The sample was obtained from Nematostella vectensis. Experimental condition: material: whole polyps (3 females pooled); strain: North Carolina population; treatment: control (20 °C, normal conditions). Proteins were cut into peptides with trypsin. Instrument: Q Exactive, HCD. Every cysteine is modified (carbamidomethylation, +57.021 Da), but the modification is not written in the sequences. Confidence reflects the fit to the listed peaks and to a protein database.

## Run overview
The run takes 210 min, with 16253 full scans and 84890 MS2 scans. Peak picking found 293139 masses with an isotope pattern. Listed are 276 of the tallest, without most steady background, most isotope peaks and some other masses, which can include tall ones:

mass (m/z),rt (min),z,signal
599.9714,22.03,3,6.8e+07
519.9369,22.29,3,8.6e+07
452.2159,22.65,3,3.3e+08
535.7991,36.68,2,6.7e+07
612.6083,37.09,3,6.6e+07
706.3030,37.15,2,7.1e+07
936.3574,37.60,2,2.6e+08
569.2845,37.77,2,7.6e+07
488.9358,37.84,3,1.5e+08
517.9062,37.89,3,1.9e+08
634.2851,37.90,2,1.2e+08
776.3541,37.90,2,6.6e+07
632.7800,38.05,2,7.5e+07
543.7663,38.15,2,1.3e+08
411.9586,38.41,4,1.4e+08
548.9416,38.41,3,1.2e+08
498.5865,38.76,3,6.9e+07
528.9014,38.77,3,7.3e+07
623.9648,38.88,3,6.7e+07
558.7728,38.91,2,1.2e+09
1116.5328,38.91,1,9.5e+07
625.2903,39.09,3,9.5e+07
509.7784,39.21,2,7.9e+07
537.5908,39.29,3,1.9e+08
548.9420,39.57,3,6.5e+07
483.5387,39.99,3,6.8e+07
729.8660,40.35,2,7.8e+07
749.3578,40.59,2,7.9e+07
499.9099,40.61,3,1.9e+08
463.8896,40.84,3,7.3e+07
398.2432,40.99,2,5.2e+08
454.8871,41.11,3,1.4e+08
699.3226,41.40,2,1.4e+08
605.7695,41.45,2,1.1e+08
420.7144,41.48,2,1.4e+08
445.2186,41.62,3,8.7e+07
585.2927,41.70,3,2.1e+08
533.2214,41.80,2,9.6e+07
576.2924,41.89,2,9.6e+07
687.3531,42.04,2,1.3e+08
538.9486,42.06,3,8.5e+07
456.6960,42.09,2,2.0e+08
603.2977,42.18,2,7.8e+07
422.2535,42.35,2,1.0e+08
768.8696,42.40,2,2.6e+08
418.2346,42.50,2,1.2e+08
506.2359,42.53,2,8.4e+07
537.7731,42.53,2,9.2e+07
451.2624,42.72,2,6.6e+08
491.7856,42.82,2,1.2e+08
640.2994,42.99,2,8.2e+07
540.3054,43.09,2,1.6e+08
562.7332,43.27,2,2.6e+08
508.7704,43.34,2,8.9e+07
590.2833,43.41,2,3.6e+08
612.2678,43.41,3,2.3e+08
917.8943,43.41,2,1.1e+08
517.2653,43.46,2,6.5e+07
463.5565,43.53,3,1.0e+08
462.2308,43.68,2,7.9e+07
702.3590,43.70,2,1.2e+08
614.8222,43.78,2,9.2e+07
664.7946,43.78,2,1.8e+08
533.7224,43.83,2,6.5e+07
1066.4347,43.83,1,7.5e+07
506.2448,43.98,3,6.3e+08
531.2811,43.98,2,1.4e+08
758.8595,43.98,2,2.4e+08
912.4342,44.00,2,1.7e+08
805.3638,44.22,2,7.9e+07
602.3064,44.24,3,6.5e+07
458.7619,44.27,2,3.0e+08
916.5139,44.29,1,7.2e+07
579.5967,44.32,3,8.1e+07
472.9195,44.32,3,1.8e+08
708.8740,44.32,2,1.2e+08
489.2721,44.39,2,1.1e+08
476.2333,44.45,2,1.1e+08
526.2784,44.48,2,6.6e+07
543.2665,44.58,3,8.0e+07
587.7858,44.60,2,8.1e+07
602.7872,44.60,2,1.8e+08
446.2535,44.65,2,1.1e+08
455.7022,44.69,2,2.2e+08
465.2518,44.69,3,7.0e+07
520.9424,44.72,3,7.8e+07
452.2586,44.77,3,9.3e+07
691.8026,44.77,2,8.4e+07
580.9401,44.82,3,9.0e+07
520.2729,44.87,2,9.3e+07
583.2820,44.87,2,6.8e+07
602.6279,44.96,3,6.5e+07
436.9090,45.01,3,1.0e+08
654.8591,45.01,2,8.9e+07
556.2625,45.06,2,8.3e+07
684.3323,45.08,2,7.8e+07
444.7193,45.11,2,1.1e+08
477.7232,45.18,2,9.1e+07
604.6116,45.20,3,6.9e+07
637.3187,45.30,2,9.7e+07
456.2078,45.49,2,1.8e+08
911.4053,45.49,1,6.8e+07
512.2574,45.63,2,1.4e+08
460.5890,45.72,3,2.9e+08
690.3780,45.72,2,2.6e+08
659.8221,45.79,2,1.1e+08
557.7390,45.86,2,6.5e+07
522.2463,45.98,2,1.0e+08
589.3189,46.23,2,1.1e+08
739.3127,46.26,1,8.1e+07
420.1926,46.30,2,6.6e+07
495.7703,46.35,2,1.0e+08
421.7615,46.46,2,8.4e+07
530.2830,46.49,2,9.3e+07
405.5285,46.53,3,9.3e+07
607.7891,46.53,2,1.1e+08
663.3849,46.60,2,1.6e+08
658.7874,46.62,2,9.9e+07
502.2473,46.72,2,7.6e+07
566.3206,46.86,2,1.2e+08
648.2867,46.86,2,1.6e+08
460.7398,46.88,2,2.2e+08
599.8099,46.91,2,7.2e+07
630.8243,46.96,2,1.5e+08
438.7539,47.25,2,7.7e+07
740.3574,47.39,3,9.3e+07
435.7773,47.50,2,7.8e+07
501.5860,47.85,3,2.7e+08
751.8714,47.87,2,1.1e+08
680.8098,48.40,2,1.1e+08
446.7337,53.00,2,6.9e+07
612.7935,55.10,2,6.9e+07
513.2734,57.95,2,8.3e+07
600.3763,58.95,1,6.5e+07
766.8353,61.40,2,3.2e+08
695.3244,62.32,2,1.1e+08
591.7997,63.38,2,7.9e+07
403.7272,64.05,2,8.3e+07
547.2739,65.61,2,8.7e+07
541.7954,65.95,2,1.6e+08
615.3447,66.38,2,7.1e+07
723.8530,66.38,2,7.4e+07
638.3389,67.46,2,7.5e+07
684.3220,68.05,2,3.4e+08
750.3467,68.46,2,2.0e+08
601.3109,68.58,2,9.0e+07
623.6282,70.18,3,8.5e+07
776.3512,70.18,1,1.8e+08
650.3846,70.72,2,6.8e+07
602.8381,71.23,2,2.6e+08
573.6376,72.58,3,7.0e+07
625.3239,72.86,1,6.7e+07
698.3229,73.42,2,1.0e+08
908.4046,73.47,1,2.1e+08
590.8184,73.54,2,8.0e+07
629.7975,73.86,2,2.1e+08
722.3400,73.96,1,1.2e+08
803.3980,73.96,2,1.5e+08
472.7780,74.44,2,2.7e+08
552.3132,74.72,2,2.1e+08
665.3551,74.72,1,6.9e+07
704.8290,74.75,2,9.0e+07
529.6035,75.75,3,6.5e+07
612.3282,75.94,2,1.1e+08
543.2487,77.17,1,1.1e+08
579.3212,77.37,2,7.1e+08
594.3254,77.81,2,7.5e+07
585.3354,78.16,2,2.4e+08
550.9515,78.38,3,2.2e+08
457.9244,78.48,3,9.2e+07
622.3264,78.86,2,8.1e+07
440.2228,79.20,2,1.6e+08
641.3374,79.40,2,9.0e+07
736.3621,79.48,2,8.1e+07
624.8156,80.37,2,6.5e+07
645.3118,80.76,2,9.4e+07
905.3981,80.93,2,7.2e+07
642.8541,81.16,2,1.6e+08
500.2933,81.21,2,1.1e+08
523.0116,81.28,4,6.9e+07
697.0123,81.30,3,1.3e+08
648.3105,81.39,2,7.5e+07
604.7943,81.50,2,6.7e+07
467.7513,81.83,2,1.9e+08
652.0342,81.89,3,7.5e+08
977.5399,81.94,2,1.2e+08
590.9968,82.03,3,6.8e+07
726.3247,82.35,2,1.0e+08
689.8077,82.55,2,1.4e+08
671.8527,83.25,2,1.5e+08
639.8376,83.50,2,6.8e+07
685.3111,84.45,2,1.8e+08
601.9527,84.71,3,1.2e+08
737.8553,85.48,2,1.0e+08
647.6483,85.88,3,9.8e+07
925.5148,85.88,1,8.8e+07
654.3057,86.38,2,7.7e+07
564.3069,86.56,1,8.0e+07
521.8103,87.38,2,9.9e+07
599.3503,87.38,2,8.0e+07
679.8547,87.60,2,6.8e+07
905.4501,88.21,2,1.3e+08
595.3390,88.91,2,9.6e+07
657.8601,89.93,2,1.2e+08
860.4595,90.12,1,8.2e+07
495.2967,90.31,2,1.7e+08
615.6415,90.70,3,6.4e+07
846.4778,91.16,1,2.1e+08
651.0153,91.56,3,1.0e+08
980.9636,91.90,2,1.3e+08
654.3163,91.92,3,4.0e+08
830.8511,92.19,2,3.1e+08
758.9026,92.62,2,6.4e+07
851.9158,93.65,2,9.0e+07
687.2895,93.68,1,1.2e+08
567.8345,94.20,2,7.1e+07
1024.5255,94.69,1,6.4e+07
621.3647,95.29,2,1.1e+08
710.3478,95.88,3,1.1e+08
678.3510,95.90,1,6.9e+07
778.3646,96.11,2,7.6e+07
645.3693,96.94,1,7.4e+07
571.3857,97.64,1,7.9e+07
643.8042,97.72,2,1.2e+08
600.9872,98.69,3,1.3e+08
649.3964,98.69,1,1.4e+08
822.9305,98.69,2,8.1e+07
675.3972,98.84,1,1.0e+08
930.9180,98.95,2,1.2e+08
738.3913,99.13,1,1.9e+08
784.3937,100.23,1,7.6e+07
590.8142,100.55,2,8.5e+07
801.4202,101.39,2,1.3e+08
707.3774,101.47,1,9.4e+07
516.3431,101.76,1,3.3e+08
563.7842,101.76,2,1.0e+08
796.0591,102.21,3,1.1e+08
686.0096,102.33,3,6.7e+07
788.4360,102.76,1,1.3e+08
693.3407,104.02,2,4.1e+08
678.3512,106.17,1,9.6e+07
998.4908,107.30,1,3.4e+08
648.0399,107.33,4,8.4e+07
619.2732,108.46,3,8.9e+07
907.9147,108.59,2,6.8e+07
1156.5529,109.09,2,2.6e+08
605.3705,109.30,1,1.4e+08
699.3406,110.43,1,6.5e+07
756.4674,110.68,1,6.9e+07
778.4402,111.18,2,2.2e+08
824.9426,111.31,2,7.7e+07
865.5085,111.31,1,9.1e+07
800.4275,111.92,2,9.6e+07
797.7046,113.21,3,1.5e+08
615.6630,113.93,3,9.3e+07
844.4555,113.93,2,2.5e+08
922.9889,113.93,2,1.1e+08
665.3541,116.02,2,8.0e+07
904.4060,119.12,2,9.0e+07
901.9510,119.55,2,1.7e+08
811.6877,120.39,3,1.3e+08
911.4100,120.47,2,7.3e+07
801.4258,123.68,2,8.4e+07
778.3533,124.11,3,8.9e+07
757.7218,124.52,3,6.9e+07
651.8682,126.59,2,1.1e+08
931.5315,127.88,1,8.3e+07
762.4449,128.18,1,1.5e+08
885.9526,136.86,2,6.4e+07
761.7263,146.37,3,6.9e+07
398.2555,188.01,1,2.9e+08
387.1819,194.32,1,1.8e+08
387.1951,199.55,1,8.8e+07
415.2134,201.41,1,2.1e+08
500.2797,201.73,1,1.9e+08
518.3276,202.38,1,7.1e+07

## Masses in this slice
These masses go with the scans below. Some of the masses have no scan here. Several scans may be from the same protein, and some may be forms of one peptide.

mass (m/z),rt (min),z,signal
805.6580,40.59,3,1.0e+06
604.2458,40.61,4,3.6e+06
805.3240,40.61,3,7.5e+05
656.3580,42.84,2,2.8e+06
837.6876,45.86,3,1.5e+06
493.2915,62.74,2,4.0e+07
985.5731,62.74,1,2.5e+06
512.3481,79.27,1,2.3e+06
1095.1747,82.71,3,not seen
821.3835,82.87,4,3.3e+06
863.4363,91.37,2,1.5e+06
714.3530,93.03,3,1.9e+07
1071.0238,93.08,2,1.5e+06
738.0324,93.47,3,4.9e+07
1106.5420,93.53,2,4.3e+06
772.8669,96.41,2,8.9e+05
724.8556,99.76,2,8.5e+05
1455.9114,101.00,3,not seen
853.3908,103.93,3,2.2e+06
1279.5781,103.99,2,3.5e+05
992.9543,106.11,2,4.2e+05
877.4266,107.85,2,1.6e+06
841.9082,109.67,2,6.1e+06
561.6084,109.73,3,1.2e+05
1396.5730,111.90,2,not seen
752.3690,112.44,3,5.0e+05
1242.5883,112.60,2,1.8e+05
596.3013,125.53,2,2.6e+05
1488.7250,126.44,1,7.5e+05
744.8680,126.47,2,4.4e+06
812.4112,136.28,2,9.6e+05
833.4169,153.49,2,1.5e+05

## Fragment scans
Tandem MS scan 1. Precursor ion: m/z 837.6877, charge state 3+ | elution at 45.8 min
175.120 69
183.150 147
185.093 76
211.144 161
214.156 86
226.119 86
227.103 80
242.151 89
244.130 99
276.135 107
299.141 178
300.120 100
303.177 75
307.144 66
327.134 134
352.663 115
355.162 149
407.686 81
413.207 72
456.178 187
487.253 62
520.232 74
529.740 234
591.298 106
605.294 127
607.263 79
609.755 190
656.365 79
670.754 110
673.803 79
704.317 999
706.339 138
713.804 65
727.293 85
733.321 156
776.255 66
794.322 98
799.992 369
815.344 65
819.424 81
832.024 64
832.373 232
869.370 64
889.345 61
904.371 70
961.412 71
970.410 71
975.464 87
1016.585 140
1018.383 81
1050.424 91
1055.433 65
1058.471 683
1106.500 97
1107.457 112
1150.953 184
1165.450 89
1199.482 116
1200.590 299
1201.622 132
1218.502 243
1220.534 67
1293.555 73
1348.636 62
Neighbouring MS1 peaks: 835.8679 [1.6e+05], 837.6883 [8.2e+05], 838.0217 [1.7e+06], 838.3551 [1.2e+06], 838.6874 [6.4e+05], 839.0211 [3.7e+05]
Matched peaks: {"y1": 175.120, "y3": 303.177, "y5": 520.232, "y6": 607.263, "y7": 704.317, "y7^2": 352.663, "y8": 832.373, "y9": 961.412, "y10": 1058.471, "y10^2": 529.740, "y11": 1218.502, "y11^2": 609.755, "y12^2": 673.803, "y15^2": 869.370, "y20^2": 1150.953, "y21^2": 1199.482, "y21^3": 799.992, "b2": 211.144, "b4": 413.207, "b8": 889.345, "b9": 1018.383, "b10": 1165.450, "b11": 1293.555, "b12^2": 727.293, "b15^2": 904.371, "y8-NH3": 815.344, "y8-H2O^2": 407.686, "a2": 183.150, "int. PS": 185.093, "int. QP": 226.119, "int. PE": 227.103, "int. PSD": 300.120, "int. PEQ": 355.162}
Candidates, best first:
* IPSDCSNDEFKCPEQPSGCAGR (confident, 99%)
Protein: MAM and LDL-receptor class A domain-containing protein (NEMVEDRAFT_v1g239043, A7RL31)

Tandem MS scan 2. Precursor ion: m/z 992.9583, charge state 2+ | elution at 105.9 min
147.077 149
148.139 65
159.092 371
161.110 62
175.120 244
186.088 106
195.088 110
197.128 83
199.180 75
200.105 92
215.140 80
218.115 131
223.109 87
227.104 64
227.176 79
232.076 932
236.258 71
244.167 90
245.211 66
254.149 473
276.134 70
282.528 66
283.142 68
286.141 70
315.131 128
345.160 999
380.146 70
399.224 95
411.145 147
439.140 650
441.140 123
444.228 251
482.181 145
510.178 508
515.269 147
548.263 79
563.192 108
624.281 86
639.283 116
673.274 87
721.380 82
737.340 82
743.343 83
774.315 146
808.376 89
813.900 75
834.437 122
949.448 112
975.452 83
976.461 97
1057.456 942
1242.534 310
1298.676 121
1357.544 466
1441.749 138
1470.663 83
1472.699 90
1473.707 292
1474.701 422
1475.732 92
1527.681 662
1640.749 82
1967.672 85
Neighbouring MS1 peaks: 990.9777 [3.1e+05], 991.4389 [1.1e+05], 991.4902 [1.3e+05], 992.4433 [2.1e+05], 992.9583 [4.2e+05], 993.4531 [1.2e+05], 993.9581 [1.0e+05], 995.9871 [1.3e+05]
Matched peaks: {"y7": 673.274, "y8": 774.315, "y10": 1057.456, "y13": 1242.534, "y14": 1357.544, "y15": 1470.663, "y16": 1527.681, "y17": 1640.749, "b2": 232.076, "b3": 345.160, "b5": 515.269, "int. GGA": 186.088, "int. GH": 195.088, "int. II-CO": 199.180, "int. II": 227.176, "int. GGAP": 283.142, "int. GLD": 286.141, "int. IGLD": 399.224, "int. CIIG": 444.228, "imm W": 159.092}
Candidates, best first:
* ACIIGLDGGAPWTSAGHACA (fairly confident, 90%)
Protein: Profilin (NEMVEDRAFT_v1g246711, A7SQ65)

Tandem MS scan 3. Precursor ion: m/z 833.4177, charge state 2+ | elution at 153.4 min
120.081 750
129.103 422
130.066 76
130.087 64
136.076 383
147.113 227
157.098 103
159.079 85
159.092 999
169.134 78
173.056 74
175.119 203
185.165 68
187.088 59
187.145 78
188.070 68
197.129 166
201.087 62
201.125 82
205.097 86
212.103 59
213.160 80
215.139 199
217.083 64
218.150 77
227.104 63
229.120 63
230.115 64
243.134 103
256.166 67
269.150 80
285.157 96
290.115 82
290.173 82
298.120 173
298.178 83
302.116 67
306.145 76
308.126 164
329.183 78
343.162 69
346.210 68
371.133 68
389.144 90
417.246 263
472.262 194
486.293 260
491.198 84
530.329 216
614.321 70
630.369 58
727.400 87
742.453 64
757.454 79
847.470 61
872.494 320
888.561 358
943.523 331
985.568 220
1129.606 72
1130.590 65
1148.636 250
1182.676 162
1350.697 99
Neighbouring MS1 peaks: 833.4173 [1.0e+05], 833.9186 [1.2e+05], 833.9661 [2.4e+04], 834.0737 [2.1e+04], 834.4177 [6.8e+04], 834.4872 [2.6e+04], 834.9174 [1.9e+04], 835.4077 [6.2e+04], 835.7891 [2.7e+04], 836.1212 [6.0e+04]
Matched peaks: {"y1": 147.113, "y2": 218.150, "y3": 346.210, "y4": 417.246, "y5": 530.329, "y7": 757.454, "y8": 872.494, "y9": 985.568, "y10": 1148.636, "y12": 1350.697, "y1-H2O": 129.103, "y1-NH3": 130.087, "y2-NH3": 201.125, "y3-NH3": 329.183, "b2-H2O": 298.120, "int. IDN": 343.162, "int. WDS-H2O": 371.133, "int. WDS": 389.144, "imm Y": 136.076, "imm W": 159.092}
Candidates, best first:
* (+42.01)-SWDSYIDNLLAQAK (confident, 99%)
Protein: Profilin (NEMVEDRAFT_v1g246711, A7SQ65)

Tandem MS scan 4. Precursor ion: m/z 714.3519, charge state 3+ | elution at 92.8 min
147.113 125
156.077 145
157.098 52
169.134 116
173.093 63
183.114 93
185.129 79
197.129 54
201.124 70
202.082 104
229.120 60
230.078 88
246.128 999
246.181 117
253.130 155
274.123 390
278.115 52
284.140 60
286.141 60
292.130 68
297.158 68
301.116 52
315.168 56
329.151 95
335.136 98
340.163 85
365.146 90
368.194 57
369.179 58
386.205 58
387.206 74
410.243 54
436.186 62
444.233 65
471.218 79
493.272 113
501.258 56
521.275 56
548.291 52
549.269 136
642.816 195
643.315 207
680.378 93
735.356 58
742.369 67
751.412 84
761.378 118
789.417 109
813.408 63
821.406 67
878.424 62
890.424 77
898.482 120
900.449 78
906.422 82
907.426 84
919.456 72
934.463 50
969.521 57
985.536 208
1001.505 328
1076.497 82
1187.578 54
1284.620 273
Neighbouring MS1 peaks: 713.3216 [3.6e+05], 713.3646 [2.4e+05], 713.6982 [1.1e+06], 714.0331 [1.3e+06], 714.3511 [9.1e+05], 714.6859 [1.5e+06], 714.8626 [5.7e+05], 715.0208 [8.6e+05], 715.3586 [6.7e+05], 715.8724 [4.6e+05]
Matched peaks: {"y1": 147.113, "y2": 246.181, "y5": 548.291, "y7": 742.369, "y8": 813.408, "y9": 900.449, "y11": 1187.578, "y12": 1284.620, "y12^2": 642.816, "y15^2": 735.356, "y19^2": 934.463, "b2": 274.123, "b3": 387.206, "b4": 444.233, "a2": 246.128, "int. DGG": 230.078, "int. GLD": 286.141, "int. DGGA": 301.116, "y12^2+i": 643.315}
Candidates, best first:
* CIIGLDGGAPWTSAGHACAVK (confident, 99%)
Protein: Profilin (NEMVEDRAFT_v1g246711, A7SQ65)

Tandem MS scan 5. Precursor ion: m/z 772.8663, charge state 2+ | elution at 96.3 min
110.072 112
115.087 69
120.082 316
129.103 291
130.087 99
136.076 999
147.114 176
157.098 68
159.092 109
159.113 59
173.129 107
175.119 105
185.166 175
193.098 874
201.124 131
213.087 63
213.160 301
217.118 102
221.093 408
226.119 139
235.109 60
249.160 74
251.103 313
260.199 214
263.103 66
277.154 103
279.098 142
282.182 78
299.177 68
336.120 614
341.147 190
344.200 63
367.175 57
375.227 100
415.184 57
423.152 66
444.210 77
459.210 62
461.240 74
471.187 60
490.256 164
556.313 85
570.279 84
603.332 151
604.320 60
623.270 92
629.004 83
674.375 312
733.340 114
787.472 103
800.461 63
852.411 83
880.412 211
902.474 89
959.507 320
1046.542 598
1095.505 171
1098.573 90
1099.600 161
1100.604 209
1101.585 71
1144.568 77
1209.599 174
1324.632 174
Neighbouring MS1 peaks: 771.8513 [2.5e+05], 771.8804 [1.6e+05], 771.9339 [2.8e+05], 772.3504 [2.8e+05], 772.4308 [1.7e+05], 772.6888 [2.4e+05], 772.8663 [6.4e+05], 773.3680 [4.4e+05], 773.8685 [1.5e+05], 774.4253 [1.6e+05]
Matched peaks: {"y1": 147.114, "y2": 260.199, "y3": 375.227, "y4": 490.256, "y5": 603.332, "y6": 674.375, "y9": 959.507, "y10": 1046.542, "y11": 1209.599, "y12": 1324.632, "b2": 221.093, "b3": 336.120, "y1-H2O": 129.103, "y1-NH3": 130.087, "a2": 193.098, "int. YS": 251.103, "int. YD": 279.098, "int. AIDD": 415.184, "int. DYSG": 423.152, "imm Y": 136.076}
Candidates, best first:
* GYDYSGDIAIDDIK (confident, 99%)
Protein: MAM and LDL-receptor class A domain-containing protein (NEMVEDRAFT_v1g239043, A7RL31)

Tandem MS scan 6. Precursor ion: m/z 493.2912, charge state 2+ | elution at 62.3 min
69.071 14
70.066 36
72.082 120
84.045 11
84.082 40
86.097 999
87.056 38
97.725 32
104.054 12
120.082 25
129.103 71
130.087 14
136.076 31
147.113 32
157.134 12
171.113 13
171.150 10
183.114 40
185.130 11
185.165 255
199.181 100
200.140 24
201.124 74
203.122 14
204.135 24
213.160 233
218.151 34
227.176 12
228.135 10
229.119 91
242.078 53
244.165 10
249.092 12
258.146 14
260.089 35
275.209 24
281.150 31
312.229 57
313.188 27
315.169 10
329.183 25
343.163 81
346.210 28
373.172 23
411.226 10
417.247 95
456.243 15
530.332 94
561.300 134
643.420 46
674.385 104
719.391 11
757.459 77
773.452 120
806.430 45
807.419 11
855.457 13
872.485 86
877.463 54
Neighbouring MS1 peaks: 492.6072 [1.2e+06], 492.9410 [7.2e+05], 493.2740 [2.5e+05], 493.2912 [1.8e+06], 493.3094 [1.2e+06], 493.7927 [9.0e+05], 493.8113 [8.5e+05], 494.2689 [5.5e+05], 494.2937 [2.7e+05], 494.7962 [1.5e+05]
Compared with scan 3, this peptide measures about 680.25 Da lighter. Shared peaks include scan 3's y1, y2, y3, y4, y5, y7 and y8.
Matched peaks: {"y1": 147.113, "y2": 218.151, "y3": 346.210, "y4": 417.247, "y5": 530.332, "y6": 643.420, "y7": 757.459, "y8": 872.485, "b2": 229.119, "b3": 343.163, "b4": 456.243, "y1-H2O": 129.103, "y1-NH3": 130.087, "y2-H2O": 200.140, "y3-NH3": 329.183, "y8-NH3": 855.457, "a2": 201.124, "a3": 315.169, "int. LA-CO": 157.134, "int. LA": 185.130, "int. LL-CO": 199.181, "int. LL": 227.176, "int. NL": 228.135, "int. LAQ": 313.188, "imm Q-NH3": 84.045, "imm K-NH3": 84.082, "imm L/I": 86.097, "imm N": 87.056}
Candidates, best first:
* IDNLLAQAK (confident, 99%)
Protein: Profilin (NEMVEDRAFT_v1g246711, A7SQ65)

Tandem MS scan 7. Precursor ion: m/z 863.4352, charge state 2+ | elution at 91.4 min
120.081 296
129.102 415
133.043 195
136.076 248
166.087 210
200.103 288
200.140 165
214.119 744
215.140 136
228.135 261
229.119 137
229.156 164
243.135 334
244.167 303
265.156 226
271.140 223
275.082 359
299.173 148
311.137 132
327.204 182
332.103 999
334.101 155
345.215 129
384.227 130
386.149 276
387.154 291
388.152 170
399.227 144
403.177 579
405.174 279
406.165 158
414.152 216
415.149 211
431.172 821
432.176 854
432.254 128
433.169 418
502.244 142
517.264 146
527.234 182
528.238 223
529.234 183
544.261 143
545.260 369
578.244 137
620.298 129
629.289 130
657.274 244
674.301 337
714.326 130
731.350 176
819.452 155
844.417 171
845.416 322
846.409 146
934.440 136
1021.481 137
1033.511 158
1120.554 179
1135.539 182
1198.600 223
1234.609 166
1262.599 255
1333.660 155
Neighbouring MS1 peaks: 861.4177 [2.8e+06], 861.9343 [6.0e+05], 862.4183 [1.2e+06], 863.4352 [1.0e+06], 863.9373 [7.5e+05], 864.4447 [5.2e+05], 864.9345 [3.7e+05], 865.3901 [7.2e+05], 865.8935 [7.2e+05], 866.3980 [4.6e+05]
Matched peaks: {"y1": 166.087, "y2": 265.156, "y11": 1198.600, "b2": 214.119, "b3": 327.204, "b10": 1021.481, "b12": 1262.599, "b13": 1333.660, "b14^2": 731.350, "b10-H2O^2": 502.244, "imm F": 120.081}
Candidates, best first:
* VNLNSPSDHGLQAQVF (confident, 99%)
Protein: MAM and LDL-receptor class A domain-containing protein (NEMVEDRAFT_v1g239043, A7RL31)

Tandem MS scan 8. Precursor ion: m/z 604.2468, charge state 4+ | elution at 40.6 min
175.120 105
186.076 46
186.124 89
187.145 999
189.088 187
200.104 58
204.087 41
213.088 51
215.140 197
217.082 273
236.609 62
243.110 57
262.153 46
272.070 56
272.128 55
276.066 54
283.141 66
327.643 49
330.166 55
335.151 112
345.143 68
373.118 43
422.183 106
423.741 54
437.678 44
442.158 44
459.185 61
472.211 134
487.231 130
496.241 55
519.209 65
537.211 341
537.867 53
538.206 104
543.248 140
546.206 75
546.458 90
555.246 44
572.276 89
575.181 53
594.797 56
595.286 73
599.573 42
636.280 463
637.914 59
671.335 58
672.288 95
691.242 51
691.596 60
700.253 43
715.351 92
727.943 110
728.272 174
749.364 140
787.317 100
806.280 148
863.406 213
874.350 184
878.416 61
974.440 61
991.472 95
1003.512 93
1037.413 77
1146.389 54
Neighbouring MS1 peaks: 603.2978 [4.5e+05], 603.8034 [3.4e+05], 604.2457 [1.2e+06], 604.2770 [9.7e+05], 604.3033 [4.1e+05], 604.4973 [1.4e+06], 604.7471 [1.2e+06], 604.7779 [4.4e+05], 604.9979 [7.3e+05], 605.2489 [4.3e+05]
Matched peaks: {"y1": 175.120, "y2": 335.151, "y3": 472.211, "y3^2": 236.609, "y4": 543.248, "y4^2": 272.128, "y5": 672.288, "y6": 787.317, "y7": 874.350, "y7^2": 437.678, "y8": 1037.413, "y8^2": 519.209, "y11^2": 700.253, "y13^3": 537.867, "y15^3": 599.573, "y16^3": 637.914, "b2": 215.140, "y5-H2O^2": 327.643, "a2": 187.145, "int. PDC": 373.118, "int. PDCSD": 575.181}
Candidates, best first:
* TLQCDGKPDCSDYSDEAHCR (confident, 99%)
Protein: MAM and LDL-receptor class A domain-containing protein (NEMVEDRAFT_v1g239043, A7RL31)

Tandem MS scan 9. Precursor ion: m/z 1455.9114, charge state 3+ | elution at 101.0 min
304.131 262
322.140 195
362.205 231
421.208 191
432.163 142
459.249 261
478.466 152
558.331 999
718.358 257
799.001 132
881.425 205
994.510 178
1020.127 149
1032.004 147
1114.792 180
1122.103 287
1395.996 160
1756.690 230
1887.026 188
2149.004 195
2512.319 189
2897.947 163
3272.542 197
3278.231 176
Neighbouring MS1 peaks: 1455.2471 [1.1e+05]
Matched peaks: {"y3": 362.205, "y5": 558.331, "y6": 718.358, "y7": 881.425, "y8": 994.510, "y29^2": 1756.690, "b3": 322.140, "b4": 421.208, "b3-H2O": 304.131}
Candidates, best first:
* SSFVCDGVPDCN(+0.98)DHSDEDDCPNSDCNLEQIYCPVSQK with an M+2 precursor (doubtful, 20%)
* SSFVCDGVPDCNDHSDEDDCPN(+0.98)SDCNLEQIYCPVSQK with an M+2 precursor (doubtful, 15%)
* SSFVCDGVPDCNDHSDEDDCPNSDCN(+0.98)LEQIYCPVSQK with an M+2 precursor (doubtful, 15%)
Protein: MAM and LDL-receptor class A domain-containing protein (NEMVEDRAFT_v1g239043, A7RL31), if the peptide is right

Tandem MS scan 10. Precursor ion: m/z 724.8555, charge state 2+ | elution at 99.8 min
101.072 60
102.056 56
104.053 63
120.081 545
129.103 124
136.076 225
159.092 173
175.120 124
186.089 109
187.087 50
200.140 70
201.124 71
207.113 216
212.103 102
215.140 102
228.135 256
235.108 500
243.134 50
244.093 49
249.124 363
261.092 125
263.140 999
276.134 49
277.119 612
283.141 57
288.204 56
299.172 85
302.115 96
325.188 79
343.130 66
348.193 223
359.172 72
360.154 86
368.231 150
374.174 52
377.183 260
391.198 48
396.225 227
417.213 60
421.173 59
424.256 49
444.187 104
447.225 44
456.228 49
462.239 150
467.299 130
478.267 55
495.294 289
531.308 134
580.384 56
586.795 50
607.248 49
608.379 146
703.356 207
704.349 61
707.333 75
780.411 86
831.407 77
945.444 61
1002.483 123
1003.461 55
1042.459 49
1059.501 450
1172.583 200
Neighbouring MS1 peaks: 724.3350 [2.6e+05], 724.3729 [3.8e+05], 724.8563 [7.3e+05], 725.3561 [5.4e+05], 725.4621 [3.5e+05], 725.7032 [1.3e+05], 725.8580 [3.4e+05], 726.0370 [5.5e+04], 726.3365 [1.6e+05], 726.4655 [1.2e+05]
Matched peaks: {"y1": 175.120, "y2": 288.204, "y4": 531.308, "y6": 703.356, "y7": 831.407, "y9": 1002.483, "y10": 1059.501, "y11": 1172.583, "y11^2": 586.795, "b2": 277.119, "b4": 447.225, "a2": 249.124, "int. IGG": 228.135, "imm Q": 101.072, "imm E": 102.056, "imm F": 120.081, "imm W": 159.092}
Candidates, best first:
* FEIGGNQGDGWLR (confident, 99%)
Protein: MAM and LDL-receptor class A domain-containing protein (NEMVEDRAFT_v1g239043, A7RL31)

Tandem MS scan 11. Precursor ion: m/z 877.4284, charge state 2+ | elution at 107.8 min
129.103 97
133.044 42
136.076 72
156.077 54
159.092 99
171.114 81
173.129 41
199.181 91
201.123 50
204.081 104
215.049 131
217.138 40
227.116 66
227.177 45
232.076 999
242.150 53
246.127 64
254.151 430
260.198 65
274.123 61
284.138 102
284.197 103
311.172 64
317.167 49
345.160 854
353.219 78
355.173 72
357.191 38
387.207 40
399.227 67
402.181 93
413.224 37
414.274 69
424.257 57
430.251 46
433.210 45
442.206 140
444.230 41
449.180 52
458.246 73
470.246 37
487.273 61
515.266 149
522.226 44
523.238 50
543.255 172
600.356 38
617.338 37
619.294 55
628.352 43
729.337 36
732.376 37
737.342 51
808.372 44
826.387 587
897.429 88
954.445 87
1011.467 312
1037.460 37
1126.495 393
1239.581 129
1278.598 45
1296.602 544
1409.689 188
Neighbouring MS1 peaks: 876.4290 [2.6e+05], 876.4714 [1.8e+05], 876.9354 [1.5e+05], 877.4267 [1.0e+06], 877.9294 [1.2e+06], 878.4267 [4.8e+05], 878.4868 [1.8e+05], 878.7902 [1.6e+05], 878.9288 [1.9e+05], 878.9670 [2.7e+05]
Relative to scan 2, the neutral mass is about 231.06 Da lighter. The peaks in common include that scan's b2, b3 and b5. Shifted by that mass: that scan's y7 to 442.206 (y5 here), y8 to 543.255 (y6 here), y10 to 826.387 (y8 here), y13 to 1011.467 (y11 here), y14 to 1126.495 (y12 here).
Matched peaks: {"y2": 227.116, "y3": 284.138, "y4": 355.173, "y5": 442.206, "y6": 543.255, "y7": 729.337, "y8": 826.387, "y9": 897.429, "y10": 954.445, "y11": 1011.467, "y12": 1126.495, "y13": 1239.581, "y14": 1296.602, "y15": 1409.689, "b2": 232.076, "b3": 345.160, "b4": 458.246, "b5": 515.266, "b6": 628.352, "y8-H2O": 808.372, "y14-H2O": 1278.598, "a2": 204.081, "a3": 317.167, "a4": 430.251, "a5": 487.273, "a6": 600.356, "int. IG": 171.114, "int. II-CO": 199.181, "int. II": 227.177, "int. CI-CO": 246.127, "int. CI": 274.123, "int. IIG": 284.197, "int. CII": 387.207, "int. IGLD": 399.227, "int. CIIG": 444.230, "imm C(cam)": 133.044, "imm W": 159.092}
Candidates, best first:
* ACIIGLDGGAPWTSAGHA (confident, 99%)
Protein: Profilin (NEMVEDRAFT_v1g246711, A7SQ65)

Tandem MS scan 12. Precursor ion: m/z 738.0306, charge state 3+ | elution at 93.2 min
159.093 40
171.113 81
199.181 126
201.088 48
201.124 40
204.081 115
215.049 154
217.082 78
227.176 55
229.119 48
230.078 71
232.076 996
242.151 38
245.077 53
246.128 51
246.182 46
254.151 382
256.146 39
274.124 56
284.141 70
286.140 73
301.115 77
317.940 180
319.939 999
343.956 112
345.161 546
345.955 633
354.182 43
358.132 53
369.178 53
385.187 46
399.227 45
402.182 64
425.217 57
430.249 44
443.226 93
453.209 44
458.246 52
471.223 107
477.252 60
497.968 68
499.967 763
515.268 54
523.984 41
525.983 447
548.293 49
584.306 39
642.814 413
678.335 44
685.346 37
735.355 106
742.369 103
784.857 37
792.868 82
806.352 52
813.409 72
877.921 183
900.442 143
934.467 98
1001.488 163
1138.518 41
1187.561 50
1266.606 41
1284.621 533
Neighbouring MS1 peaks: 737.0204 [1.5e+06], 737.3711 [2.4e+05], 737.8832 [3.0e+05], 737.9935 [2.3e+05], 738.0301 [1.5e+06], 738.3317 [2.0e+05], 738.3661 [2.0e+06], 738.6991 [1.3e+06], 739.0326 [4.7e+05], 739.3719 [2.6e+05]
Against scan 4, the neutral mass is about 71.04 Da heavier. The peaks in common include scan 4's y7, y8, y9, y11, y12, y12^2, y15^2 and y19^2. Moved by the same mass: that scan's b2 to 345.161 (b3 here), b3 to 458.246 (b4 here), b4 to 515.268 (b5 here).
Matched peaks: {"y2": 246.182, "y4": 477.252, "y5": 548.293, "y6": 685.346, "y7": 742.369, "y8": 813.409, "y9": 900.442, "y10": 1001.488, "y11": 1187.561, "y12": 1284.621, "y12^2": 642.814, "y13^2": 678.335, "y15^2": 735.355, "y16^2": 792.868, "y18^2": 877.921, "y19^2": 934.467, "b2": 232.076, "b3": 345.161, "b4": 458.246, "b5": 515.268, "y12-H2O": 1266.606, "a2": 204.081, "a4": 430.249, "int. IG": 171.113, "int. II-CO": 199.181, "int. LD-CO": 201.124, "int. II": 227.176, "int. LD": 229.119, "int. DGG": 230.078, "int. CI-CO": 246.128, "int. PW-CO": 256.146, "int. CI": 274.124, "int. PW": 284.141, "int. GLD": 286.140, "int. DGGA": 301.115, "int. PWT": 385.187, "int. IGLD": 399.227, "int. ACAV": 402.182, "imm W": 159.093}
Candidates, best first:
* ACIIGLDGGAPWTSAGHACAVK (confident, 99%)
Protein: Profilin (NEMVEDRAFT_v1g246711, A7SQ65)

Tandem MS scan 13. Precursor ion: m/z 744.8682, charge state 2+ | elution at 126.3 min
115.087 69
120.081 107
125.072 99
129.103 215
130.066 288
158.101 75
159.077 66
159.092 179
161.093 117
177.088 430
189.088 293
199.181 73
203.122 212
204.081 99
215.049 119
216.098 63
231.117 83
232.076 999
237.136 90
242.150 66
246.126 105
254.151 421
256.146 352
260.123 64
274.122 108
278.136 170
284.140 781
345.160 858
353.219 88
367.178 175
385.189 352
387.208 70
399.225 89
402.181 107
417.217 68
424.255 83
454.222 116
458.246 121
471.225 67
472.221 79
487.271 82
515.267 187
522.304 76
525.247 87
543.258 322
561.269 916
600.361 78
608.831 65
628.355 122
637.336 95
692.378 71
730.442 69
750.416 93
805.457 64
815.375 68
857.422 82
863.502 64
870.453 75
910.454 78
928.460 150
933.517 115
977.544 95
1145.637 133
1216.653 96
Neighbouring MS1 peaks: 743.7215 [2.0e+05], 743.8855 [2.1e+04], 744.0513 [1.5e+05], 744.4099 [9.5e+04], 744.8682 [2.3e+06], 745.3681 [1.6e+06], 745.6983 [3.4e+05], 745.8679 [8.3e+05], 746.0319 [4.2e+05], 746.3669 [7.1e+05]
Compared with scan 11, the neutral mass is about 265.12 Da lighter. Recurring here: scan 11's b2, b3, b4, b5 and b6. Shifted by that mass: scan 11's y5 to 177.088 (y2 here), y6 to 278.136 (y3 here), y8 to 561.269 (y5 here).
Matched peaks: {"y2": 177.088, "y3": 278.136, "y5": 561.269, "b2": 232.076, "b3": 345.160, "b4": 458.246, "b5": 515.267, "b6": 628.355, "b9": 857.422, "b10": 928.460, "y2-H2O": 159.077, "y3-H2O": 260.123, "y5-H2O": 543.258, "b10-H2O": 910.454, "a2": 204.081, "a5": 487.271, "a6": 600.361, "int. TS-CO": 161.093, "int. TS": 189.088, "int. PW-CO": 256.146, "int. CI": 274.122, "int. PW": 284.140, "int. PWT-H2O": 367.178, "int. PWT": 385.189, "int. CII": 387.208, "int. IGLD": 399.225, "int. PWTS": 472.221, "imm W": 159.092}
Candidates, best first:
* ACIIGLDGGAPWTSA (confident, 99%)
Protein: Profilin (NEMVEDRAFT_v1g246711, A7SQ65)

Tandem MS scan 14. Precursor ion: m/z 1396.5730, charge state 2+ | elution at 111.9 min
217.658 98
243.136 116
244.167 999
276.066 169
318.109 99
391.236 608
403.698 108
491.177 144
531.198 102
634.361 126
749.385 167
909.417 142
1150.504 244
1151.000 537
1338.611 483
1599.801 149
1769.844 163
Matched peaks: {"y2": 244.167, "y3": 391.236, "y6": 634.361, "y7": 749.385, "y8": 909.417, "y13": 1338.611, "y21^2": 1150.504, "b2": 276.066, "int. LCCG": 491.177, "y21^2+i": 1151.000}
Candidates, best first:
* DCSEPLCCGLTCGGSDICDSGVFPK with an M+1 precursor (fairly confident, 90%)
Protein: MAM and LDL-receptor class A domain-containing protein (NEMVEDRAFT_v1g239043, A7RL31)

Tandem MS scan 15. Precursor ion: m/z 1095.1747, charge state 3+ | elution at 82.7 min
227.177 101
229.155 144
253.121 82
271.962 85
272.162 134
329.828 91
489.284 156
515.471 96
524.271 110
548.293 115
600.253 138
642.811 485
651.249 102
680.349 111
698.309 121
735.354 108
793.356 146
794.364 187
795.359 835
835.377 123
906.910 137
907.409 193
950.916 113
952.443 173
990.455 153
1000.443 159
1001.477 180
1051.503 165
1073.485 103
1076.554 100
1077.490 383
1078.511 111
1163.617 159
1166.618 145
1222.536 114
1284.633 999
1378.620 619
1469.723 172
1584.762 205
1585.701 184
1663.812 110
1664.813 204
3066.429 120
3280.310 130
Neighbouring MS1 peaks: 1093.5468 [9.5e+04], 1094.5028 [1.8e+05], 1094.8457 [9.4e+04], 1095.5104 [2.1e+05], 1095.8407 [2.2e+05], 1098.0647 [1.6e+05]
Matched peaks: {"y5": 548.293, "y10": 1001.477, "y12": 1284.633, "y12^2": 642.811, "y15": 1469.723, "y15^2": 735.354, "y16": 1584.762, "b12^2": 651.249, "b17^2": 906.910, "y2-NH3": 229.155, "b20-H2O^2": 990.455, "b17^2+i": 907.409}
Candidates, best first:
* DATGNCHADKACIIGLDGGAPWTSAGHACAVK with an M+2 precursor (tentative, 45%)
* DATGN(+0.98)CHADKACIIGLDGGAPWTSAGHACAVK with an M+1 precursor (doubtful, 15%)
Protein: Profilin (NEMVEDRAFT_v1g246711, A7SQ65), if the peptide is right

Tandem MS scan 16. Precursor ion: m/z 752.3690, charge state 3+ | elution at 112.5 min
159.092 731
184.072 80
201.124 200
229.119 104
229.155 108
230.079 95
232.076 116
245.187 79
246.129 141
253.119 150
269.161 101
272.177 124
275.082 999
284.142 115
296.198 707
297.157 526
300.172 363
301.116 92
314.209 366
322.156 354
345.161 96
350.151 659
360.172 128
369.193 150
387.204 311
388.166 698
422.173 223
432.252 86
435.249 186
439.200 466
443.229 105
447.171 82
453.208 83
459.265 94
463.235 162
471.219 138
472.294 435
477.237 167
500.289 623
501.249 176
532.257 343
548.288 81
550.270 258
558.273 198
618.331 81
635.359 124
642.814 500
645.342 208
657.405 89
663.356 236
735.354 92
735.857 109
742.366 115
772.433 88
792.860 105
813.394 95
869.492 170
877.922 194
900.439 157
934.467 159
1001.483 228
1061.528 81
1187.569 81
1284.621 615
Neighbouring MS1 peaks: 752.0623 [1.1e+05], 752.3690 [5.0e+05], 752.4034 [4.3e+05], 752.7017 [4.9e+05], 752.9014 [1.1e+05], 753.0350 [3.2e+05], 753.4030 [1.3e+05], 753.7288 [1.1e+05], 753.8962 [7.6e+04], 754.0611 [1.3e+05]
Against scan 12, this peptide measures about 43.02 Da heavier. The peaks in common include that scan's y10, y11, y12, y12^2, y15^2, y16^2, y18^2 and y19^2. Shifted by that mass: scan 12's b3 to 388.166, b4 to 501.249, b5 to 558.273.
Matched peaks: {"y5": 548.288, "y7": 742.366, "y10": 1001.483, "y11": 1187.569, "y12": 1284.621, "y12^2": 642.814, "y15^2": 735.354, "y16^2": 792.860, "y18^2": 877.922, "y19^2": 934.467, "b2": 275.082, "b3": 388.166, "b4": 501.249, "b5": 558.273, "y2-NH3": 229.155, "a3": 360.172, "int. DGG": 230.079, "int. DGGA": 301.116, "imm W": 159.092, "y15^2+i": 735.857}
Candidates, best first:
* (+43.01)-ACIIGLDGGAPWTSAGHACAVK (fairly confident, 90%)
Protein: Profilin (NEMVEDRAFT_v1g246711, A7SQ65)

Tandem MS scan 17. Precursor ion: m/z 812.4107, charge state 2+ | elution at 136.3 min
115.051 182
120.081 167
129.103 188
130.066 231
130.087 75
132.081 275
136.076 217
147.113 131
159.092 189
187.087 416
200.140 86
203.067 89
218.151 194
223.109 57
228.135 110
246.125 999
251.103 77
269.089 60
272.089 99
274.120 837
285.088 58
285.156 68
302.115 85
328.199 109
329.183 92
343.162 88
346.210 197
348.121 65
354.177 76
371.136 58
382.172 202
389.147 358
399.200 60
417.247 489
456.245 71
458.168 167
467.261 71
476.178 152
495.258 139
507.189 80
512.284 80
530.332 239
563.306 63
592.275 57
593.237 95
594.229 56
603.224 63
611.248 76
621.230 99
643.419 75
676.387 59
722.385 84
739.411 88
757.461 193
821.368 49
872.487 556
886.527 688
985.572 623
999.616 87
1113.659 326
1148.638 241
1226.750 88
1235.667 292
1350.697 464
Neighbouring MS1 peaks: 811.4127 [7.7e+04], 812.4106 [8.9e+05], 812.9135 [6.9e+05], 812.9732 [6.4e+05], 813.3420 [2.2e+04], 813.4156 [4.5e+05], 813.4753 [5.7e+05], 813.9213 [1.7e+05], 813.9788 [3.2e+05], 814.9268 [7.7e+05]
Relative to scan 3, the neutral mass is about 42.01 Da lighter. The peaks in common include scan 3's y3, y4, y5, y7, y8, y9, y10 and y12.
Matched peaks: {"y1": 147.113, "y2": 218.151, "y3": 346.210, "y4": 417.247, "y5": 530.332, "y6": 643.419, "y7": 757.461, "y8": 872.487, "y9": 985.572, "y10": 1148.638, "y11": 1235.667, "y12": 1350.697, "b2": 274.120, "b3": 389.147, "b4": 476.178, "y1-H2O": 129.103, "y1-NH3": 130.087, "y2-H2O": 200.140, "y3-H2O": 328.199, "y3-NH3": 329.183, "b3-H2O": 371.136, "b4-H2O": 458.168, "b5-H2O": 621.230, "a2": 246.125, "int. DS": 203.067, "int. SY-CO": 223.109, "int. SY": 251.103, "int. WD": 302.115, "int. IDN": 343.162, "int. IDNL": 456.245, "imm Y": 136.076, "imm W": 159.092}
Candidates, best first:
* SWDSYIDNLLAQAK (confident, 99%)
Protein: Profilin (NEMVEDRAFT_v1g246711, A7SQ65)
Apparently also in the isolation window: GGIGNINIPILSDLTK [z=2] - b2 115.051, b3 228.135, b4 285.156, b5 399.200, b6 512.284, y5 563.306, y6 676.387, b8 739.411, y8 886.527, y9 999.616, y10 1113.659

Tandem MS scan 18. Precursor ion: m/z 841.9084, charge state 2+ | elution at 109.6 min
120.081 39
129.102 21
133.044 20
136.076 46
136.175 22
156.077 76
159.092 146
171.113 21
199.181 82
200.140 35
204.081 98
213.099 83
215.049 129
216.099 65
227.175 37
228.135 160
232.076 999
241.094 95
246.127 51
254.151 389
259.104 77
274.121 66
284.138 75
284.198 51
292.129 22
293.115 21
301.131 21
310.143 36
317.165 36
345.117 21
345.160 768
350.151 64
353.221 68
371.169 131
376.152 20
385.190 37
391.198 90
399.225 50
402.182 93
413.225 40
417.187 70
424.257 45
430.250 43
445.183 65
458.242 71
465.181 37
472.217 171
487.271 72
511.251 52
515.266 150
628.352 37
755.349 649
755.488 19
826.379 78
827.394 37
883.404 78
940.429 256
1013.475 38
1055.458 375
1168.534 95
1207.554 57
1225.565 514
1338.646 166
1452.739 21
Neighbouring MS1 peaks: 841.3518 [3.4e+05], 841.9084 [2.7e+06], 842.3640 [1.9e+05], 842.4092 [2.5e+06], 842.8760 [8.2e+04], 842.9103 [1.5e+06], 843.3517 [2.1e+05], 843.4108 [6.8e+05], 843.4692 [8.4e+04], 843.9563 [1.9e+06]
Relative to scan 11, the neutral mass is about 71.04 Da lighter. Shared peaks include scan 11's b2, b3, b4, b5 and b6. Shifted by that mass: scan 11's y2 to 156.077 (y1 here), y3 to 213.099 (y2 here), y4 to 284.138 (y3 here), y5 to 371.169 (y4 here), y6 to 472.217 (y5 here).
Matched peaks: {"y1": 156.077, "y2": 213.099, "y3": 284.138, "y4": 371.169, "y5": 472.217, "y7": 755.349, "y8": 826.379, "y9": 883.404, "y10": 940.429, "y11": 1055.458, "y12": 1168.534, "y13": 1225.565, "y14": 1338.646, "b2": 232.076, "b3": 345.160, "b4": 458.242, "b5": 515.266, "b6": 628.352, "y13-H2O": 1207.554, "a2": 204.081, "a3": 317.165, "a4": 430.250, "a5": 487.271, "int. IG": 171.113, "int. II-CO": 199.181, "int. SAG": 216.099, "int. II": 227.175, "int. CI-CO": 246.127, "int. CI": 274.121, "int. IIG": 284.198, "int. PWT": 385.190, "int. IGLD": 399.225, "imm C(cam)": 133.044, "imm W": 159.092}
Candidates, best first:
* ACIIGLDGGAPWTSAGH (confident, 99%)
Protein: Profilin (NEMVEDRAFT_v1g246711, A7SQ65)

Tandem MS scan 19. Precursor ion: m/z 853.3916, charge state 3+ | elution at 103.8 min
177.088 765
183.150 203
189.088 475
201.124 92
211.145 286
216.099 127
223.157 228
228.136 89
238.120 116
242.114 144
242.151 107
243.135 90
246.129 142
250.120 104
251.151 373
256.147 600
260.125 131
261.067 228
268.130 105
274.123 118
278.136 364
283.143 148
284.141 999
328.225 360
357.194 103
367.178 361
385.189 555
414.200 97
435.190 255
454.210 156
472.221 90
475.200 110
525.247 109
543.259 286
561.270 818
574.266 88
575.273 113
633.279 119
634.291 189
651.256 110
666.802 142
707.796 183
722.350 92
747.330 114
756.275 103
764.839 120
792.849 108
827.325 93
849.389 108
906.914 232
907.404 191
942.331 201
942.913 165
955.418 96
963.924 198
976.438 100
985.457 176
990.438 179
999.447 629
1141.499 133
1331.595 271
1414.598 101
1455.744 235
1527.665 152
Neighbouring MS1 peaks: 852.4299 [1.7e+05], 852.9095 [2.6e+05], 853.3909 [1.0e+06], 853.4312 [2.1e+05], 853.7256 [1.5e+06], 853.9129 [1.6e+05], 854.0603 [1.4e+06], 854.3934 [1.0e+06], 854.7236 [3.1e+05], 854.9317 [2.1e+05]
Relative to scan 13, this peptide measures about 1069.43 Da heavier. The peaks in common include that scan's y2, y3 and y5. Shifted by that mass: scan 13's b3 to 1414.598 (b13 here), b4 to 1527.665 (b14 here).
Matched peaks: {"y2": 177.088, "y3": 278.136, "y5": 561.270, "b7": 756.275, "b8": 827.325, "b9": 942.331, "b12^2": 651.256, "b13": 1414.598, "b13^2": 707.796, "b14": 1527.665, "b15^2": 792.849, "b16^2": 849.389, "b17^2": 906.914, "b19^2": 963.924, "b20^2": 999.447, "y5-H2O": 543.259, "b19-NH3^2": 955.418, "b20-H2O^2": 990.438, "a3": 260.125, "int. GGAP": 283.143, "int. PWT-H2O": 367.178, "int. PWT": 385.189, "int. PWTS": 472.221, "int. DKAC": 475.200}
Candidates, best first:
* DATGNCHADKACIIGLDGGAPWTSA (confident, 99%)
Protein: Profilin (NEMVEDRAFT_v1g246711, A7SQ65)

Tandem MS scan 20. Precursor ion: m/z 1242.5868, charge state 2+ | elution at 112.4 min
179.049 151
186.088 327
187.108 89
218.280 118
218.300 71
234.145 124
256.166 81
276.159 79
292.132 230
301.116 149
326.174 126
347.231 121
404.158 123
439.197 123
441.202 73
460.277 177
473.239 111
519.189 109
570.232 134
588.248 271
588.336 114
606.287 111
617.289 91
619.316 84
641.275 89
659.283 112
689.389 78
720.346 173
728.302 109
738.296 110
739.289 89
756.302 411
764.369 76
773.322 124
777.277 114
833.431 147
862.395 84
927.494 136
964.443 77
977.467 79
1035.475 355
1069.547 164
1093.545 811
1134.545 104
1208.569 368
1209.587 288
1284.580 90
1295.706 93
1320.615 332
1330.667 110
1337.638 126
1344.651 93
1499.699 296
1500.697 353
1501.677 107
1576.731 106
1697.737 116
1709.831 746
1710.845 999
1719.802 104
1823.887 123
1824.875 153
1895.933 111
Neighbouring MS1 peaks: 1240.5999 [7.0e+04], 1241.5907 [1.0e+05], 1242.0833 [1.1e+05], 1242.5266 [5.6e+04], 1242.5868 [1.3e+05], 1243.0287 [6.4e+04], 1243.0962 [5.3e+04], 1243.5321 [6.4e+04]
Matched peaks: {"y2": 234.145, "y3": 347.231, "y6": 720.346, "y7": 833.431, "y9": 1093.545, "y10": 1208.569, "y12": 1499.699, "y14": 1709.831, "y15": 1823.887, "b3": 186.088, "b7": 588.248, "b8": 659.283, "b9": 773.322, "b6-H2O": 439.197, "b7-H2O": 570.232, "b8-H2O": 641.275, "b9-NH3": 756.302, "y12+i": 1500.697, "y14+i": 1710.845, "y15+i": 1824.875}
Candidates, best first:
* AGGPSSMANPLYQDPYLEEDLSK with an M+2 precursor (confident, 98%)
Protein: MAM and LDL-receptor class A domain-containing protein (NEMVEDRAFT_v1g239043, A7RL31)

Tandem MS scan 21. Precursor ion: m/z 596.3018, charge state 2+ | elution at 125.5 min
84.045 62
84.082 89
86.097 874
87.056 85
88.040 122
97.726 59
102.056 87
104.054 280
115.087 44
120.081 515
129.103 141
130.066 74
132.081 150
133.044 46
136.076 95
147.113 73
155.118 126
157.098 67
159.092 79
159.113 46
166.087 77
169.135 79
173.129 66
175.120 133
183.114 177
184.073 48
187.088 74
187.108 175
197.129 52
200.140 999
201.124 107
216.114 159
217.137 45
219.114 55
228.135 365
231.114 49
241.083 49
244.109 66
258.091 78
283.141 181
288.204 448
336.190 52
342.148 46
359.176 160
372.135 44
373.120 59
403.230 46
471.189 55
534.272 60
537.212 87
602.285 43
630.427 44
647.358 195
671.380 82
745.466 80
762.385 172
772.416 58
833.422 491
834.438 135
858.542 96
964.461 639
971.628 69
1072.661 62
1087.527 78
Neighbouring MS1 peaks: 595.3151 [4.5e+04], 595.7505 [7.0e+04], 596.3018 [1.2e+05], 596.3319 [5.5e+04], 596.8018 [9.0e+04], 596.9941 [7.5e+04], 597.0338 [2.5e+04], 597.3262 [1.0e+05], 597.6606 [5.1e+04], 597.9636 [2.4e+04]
Matched peaks: {"y1": 175.120, "y2": 288.204, "y3": 403.230, "y4": 534.272, "y5": 647.358, "y6": 762.385, "y7": 833.422, "y8": 964.461, "b2": 228.135, "b3": 359.176, "b3-NH3": 342.148, "a1": 87.056, "a2": 200.140, "imm L/I": 86.097, "imm D": 88.040, "imm M": 104.054}
Candidates, best first:
* NLMADLMDLR (confident, 99%)
Protein: All-trans-retinol 13,14-reductase (NEMVEDRAFT_v1g183264, A7RY06)

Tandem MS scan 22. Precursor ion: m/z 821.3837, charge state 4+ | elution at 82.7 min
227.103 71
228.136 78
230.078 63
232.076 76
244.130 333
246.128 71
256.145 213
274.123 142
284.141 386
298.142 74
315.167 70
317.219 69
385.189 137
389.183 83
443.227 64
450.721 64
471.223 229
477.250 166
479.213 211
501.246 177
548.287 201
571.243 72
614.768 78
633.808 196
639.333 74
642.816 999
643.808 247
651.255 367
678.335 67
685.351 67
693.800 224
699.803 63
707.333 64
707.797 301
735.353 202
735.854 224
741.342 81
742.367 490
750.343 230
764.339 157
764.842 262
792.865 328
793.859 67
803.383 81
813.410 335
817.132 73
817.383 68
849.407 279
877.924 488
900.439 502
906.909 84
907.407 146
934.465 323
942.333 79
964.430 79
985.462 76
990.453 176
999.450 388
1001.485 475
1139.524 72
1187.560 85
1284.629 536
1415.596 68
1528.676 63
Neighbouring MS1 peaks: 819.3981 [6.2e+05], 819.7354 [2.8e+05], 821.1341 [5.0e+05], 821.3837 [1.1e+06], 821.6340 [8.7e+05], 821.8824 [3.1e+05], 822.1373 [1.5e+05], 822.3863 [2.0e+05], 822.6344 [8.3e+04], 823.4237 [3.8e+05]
Matched peaks: {"y3": 317.219, "y4": 477.250, "y5": 548.287, "y6": 685.351, "y7": 742.367, "y8": 813.410, "y9": 900.439, "y9^2": 450.721, "y10": 1001.485, "y10^2": 501.246, "y11": 1187.560, "y12": 1284.629, "y12^2": 642.816, "y13^2": 678.335, "y15^2": 735.353, "y16^2": 792.865, "y18^2": 877.924, "y19^2": 934.465, "b9": 942.333, "b11^2": 571.243, "b12^2": 651.255, "b13^2": 707.797, "b14^2": 764.339, "b16^2": 849.407, "b17^2": 906.909, "b20^2": 999.450, "y12-H2O^2": 633.808, "b20-H2O^2": 990.453, "int. DGG": 230.078, "int. AC": 232.076, "int. DK": 244.130, "int. CI-CO": 246.128, "int. PW-CO": 256.145, "int. CI": 274.123, "int. PW": 284.141, "int. ADK": 315.167, "int. PWT": 385.189, "y15^2+i": 735.854, "b14^2+i": 764.842, "b17^2+i": 907.407}
Candidates, best first:
* DATGNCHADKACIIGLDGGAPWTSAGHACAVK with an M+1 precursor (confident, 99%)
Protein: Profilin (NEMVEDRAFT_v1g246711, A7SQ65)

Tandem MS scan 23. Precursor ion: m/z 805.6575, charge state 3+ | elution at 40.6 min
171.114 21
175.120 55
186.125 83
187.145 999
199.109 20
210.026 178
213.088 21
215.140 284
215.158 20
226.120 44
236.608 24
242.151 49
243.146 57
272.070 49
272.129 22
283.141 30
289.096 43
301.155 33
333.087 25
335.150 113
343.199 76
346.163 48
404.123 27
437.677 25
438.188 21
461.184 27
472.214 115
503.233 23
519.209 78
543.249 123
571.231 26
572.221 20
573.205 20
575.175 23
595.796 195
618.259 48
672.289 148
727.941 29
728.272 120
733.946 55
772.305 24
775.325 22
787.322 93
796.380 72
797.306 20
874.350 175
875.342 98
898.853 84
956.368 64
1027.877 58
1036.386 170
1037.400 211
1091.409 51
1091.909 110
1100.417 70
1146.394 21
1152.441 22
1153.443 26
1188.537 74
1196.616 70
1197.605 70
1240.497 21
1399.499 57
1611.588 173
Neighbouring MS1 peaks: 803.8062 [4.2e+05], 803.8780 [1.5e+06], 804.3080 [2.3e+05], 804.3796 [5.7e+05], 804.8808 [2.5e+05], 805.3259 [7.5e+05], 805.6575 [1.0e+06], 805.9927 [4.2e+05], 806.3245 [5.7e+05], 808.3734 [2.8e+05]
Matched peaks: {"y1": 175.120, "y2": 335.150, "y3": 472.214, "y3^2": 236.608, "y4": 543.249, "y4^2": 272.129, "y5": 672.289, "y6": 787.322, "y7": 874.350, "y7^2": 437.677, "y8": 1037.400, "y8^2": 519.209, "y9": 1152.441, "y11": 1399.499, "y13": 1611.588, "y15^2": 898.853, "y16^2": 956.368, "y17^2": 1036.386, "y18^2": 1100.417, "y18^3": 733.946, "b2": 215.140, "b3": 343.199, "b4": 503.233, "b5": 618.259, "y17-NH3^2": 1027.877, "y18-H2O^2": 1091.409, "y18-NH3^2": 1091.909, "a2": 187.145, "int. GK": 186.125, "int. PD": 213.088, "int. LQ": 242.151, "int. QC": 289.096, "int. CDG": 333.087, "int. QCD": 404.123, "int. CDGK": 461.184, "int. PDCSD": 575.175, "y9+i": 1153.443}
Candidates, best first:
* TLQCDGKPDCSDYSDEAHCR with an M+1 precursor (confident, 99%)
Protein: MAM and LDL-receptor class A domain-containing protein (NEMVEDRAFT_v1g239043, A7RL31)

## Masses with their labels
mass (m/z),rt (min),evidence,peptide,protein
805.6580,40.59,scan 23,TLQCDGKPDCSDYSDEAHCR with an M+1 precursor,MAM and LDL-receptor class A domain-containing protein (A7RL31)
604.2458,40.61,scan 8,TLQCDGKPDCSDYSDEAHCR,MAM and LDL-receptor class A domain-containing protein (A7RL31)
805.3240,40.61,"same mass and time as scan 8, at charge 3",TLQCDGKPDCSDYSDEAHCR,MAM and LDL-receptor class A domain-containing protein (A7RL31)
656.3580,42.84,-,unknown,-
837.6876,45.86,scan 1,IPSDCSNDEFKCPEQPSGCAGR,MAM and LDL-receptor class A domain-containing protein (A7RL31)
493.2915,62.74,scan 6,IDNLLAQAK,Profilin (A7SQ65)
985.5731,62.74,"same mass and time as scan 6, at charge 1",IDNLLAQAK,Profilin (A7SQ65)
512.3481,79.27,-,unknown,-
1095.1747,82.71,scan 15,DATGNCHADKACIIGLDGGAPWTSAGHACAVK with an M+2 precursor (only a guess),"Profilin (A7SQ65), if the peptide is right"
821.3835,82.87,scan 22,DATGNCHADKACIIGLDGGAPWTSAGHACAVK with an M+1 precursor,Profilin (A7SQ65)
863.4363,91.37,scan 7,VNLNSPSDHGLQAQVF,MAM and LDL-receptor class A domain-containing protein (A7RL31)
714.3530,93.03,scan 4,CIIGLDGGAPWTSAGHACAVK,Profilin (A7SQ65)
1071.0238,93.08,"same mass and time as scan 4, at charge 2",CIIGLDGGAPWTSAGHACAVK,Profilin (A7SQ65)
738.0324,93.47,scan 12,ACIIGLDGGAPWTSAGHACAVK,Profilin (A7SQ65)
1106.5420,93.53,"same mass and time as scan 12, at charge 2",ACIIGLDGGAPWTSAGHACAVK,Profilin (A7SQ65)
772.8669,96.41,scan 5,GYDYSGDIAIDDIK,MAM and LDL-receptor class A domain-containing protein (A7RL31)
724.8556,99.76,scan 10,FEIGGNQGDGWLR,MAM and LDL-receptor class A domain-containing protein (A7RL31)
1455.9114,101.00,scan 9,SSFVCDGVPDCN(+0.98)DHSDEDDCPNSDCNLEQIYCPVSQK with an M+2 precursor (only a guess),"MAM and LDL-receptor class A domain-containing protein (A7RL31), if the peptide is right"
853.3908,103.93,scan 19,DATGNCHADKACIIGLDGGAPWTSA,Profilin (A7SQ65)
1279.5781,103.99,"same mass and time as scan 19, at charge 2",DATGNCHADKACIIGLDGGAPWTSA,Profilin (A7SQ65)
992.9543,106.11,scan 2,ACIIGLDGGAPWTSAGHACA,Profilin (A7SQ65)
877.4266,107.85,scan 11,ACIIGLDGGAPWTSAGHA,Profilin (A7SQ65)
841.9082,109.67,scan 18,ACIIGLDGGAPWTSAGH,Profilin (A7SQ65)
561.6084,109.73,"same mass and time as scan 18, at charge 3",ACIIGLDGGAPWTSAGH,Profilin (A7SQ65)
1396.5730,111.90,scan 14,DCSEPLCCGLTCGGSDICDSGVFPK with an M+1 precursor,MAM and LDL-receptor class A domain-containing protein (A7RL31)
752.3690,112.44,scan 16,(+43.01)-ACIIGLDGGAPWTSAGHACAVK,Profilin (A7SQ65)
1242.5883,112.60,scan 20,AGGPSSMANPLYQDPYLEEDLSK with an M+2 precursor,MAM and LDL-receptor class A domain-containing protein (A7RL31)
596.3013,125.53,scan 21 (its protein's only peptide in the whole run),NLMADLMDLR,"All-trans-retinol 13,14-reductase (A7RY06) (rests on one peptide)"
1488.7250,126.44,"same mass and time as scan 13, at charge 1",ACIIGLDGGAPWTSA,Profilin (A7SQ65)
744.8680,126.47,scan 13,ACIIGLDGGAPWTSA,Profilin (A7SQ65)
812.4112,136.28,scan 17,SWDSYIDNLLAQAK,Profilin (A7SQ65)
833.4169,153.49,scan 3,(+42.01)-SWDSYIDNLLAQAK,Profilin (A7SQ65)

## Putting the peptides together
- Scans 1, 5, 7, 8, 10, 14, 20 and 23: 7 peptides of MAM and LDL-receptor class A domain-containing protein (NEMVEDRAFT_v1g239043, A7RL31). These scans cover residues 4004-4019, 4025-4038, 4396-4420, 4575-4587, 4692-4711, 4749-4770 and 4991-5013 of its 5014 residues. Scan 9 may belong here too.
- Scans 2, 3, 4, 6, 11, 12, 13, 16, 17, 18, 19 and 22: 10 peptides of Profilin (NEMVEDRAFT_v1g246711, A7SQ65). These scans cover residues 2-47 of its 140 residues. Scan 15 may belong here too.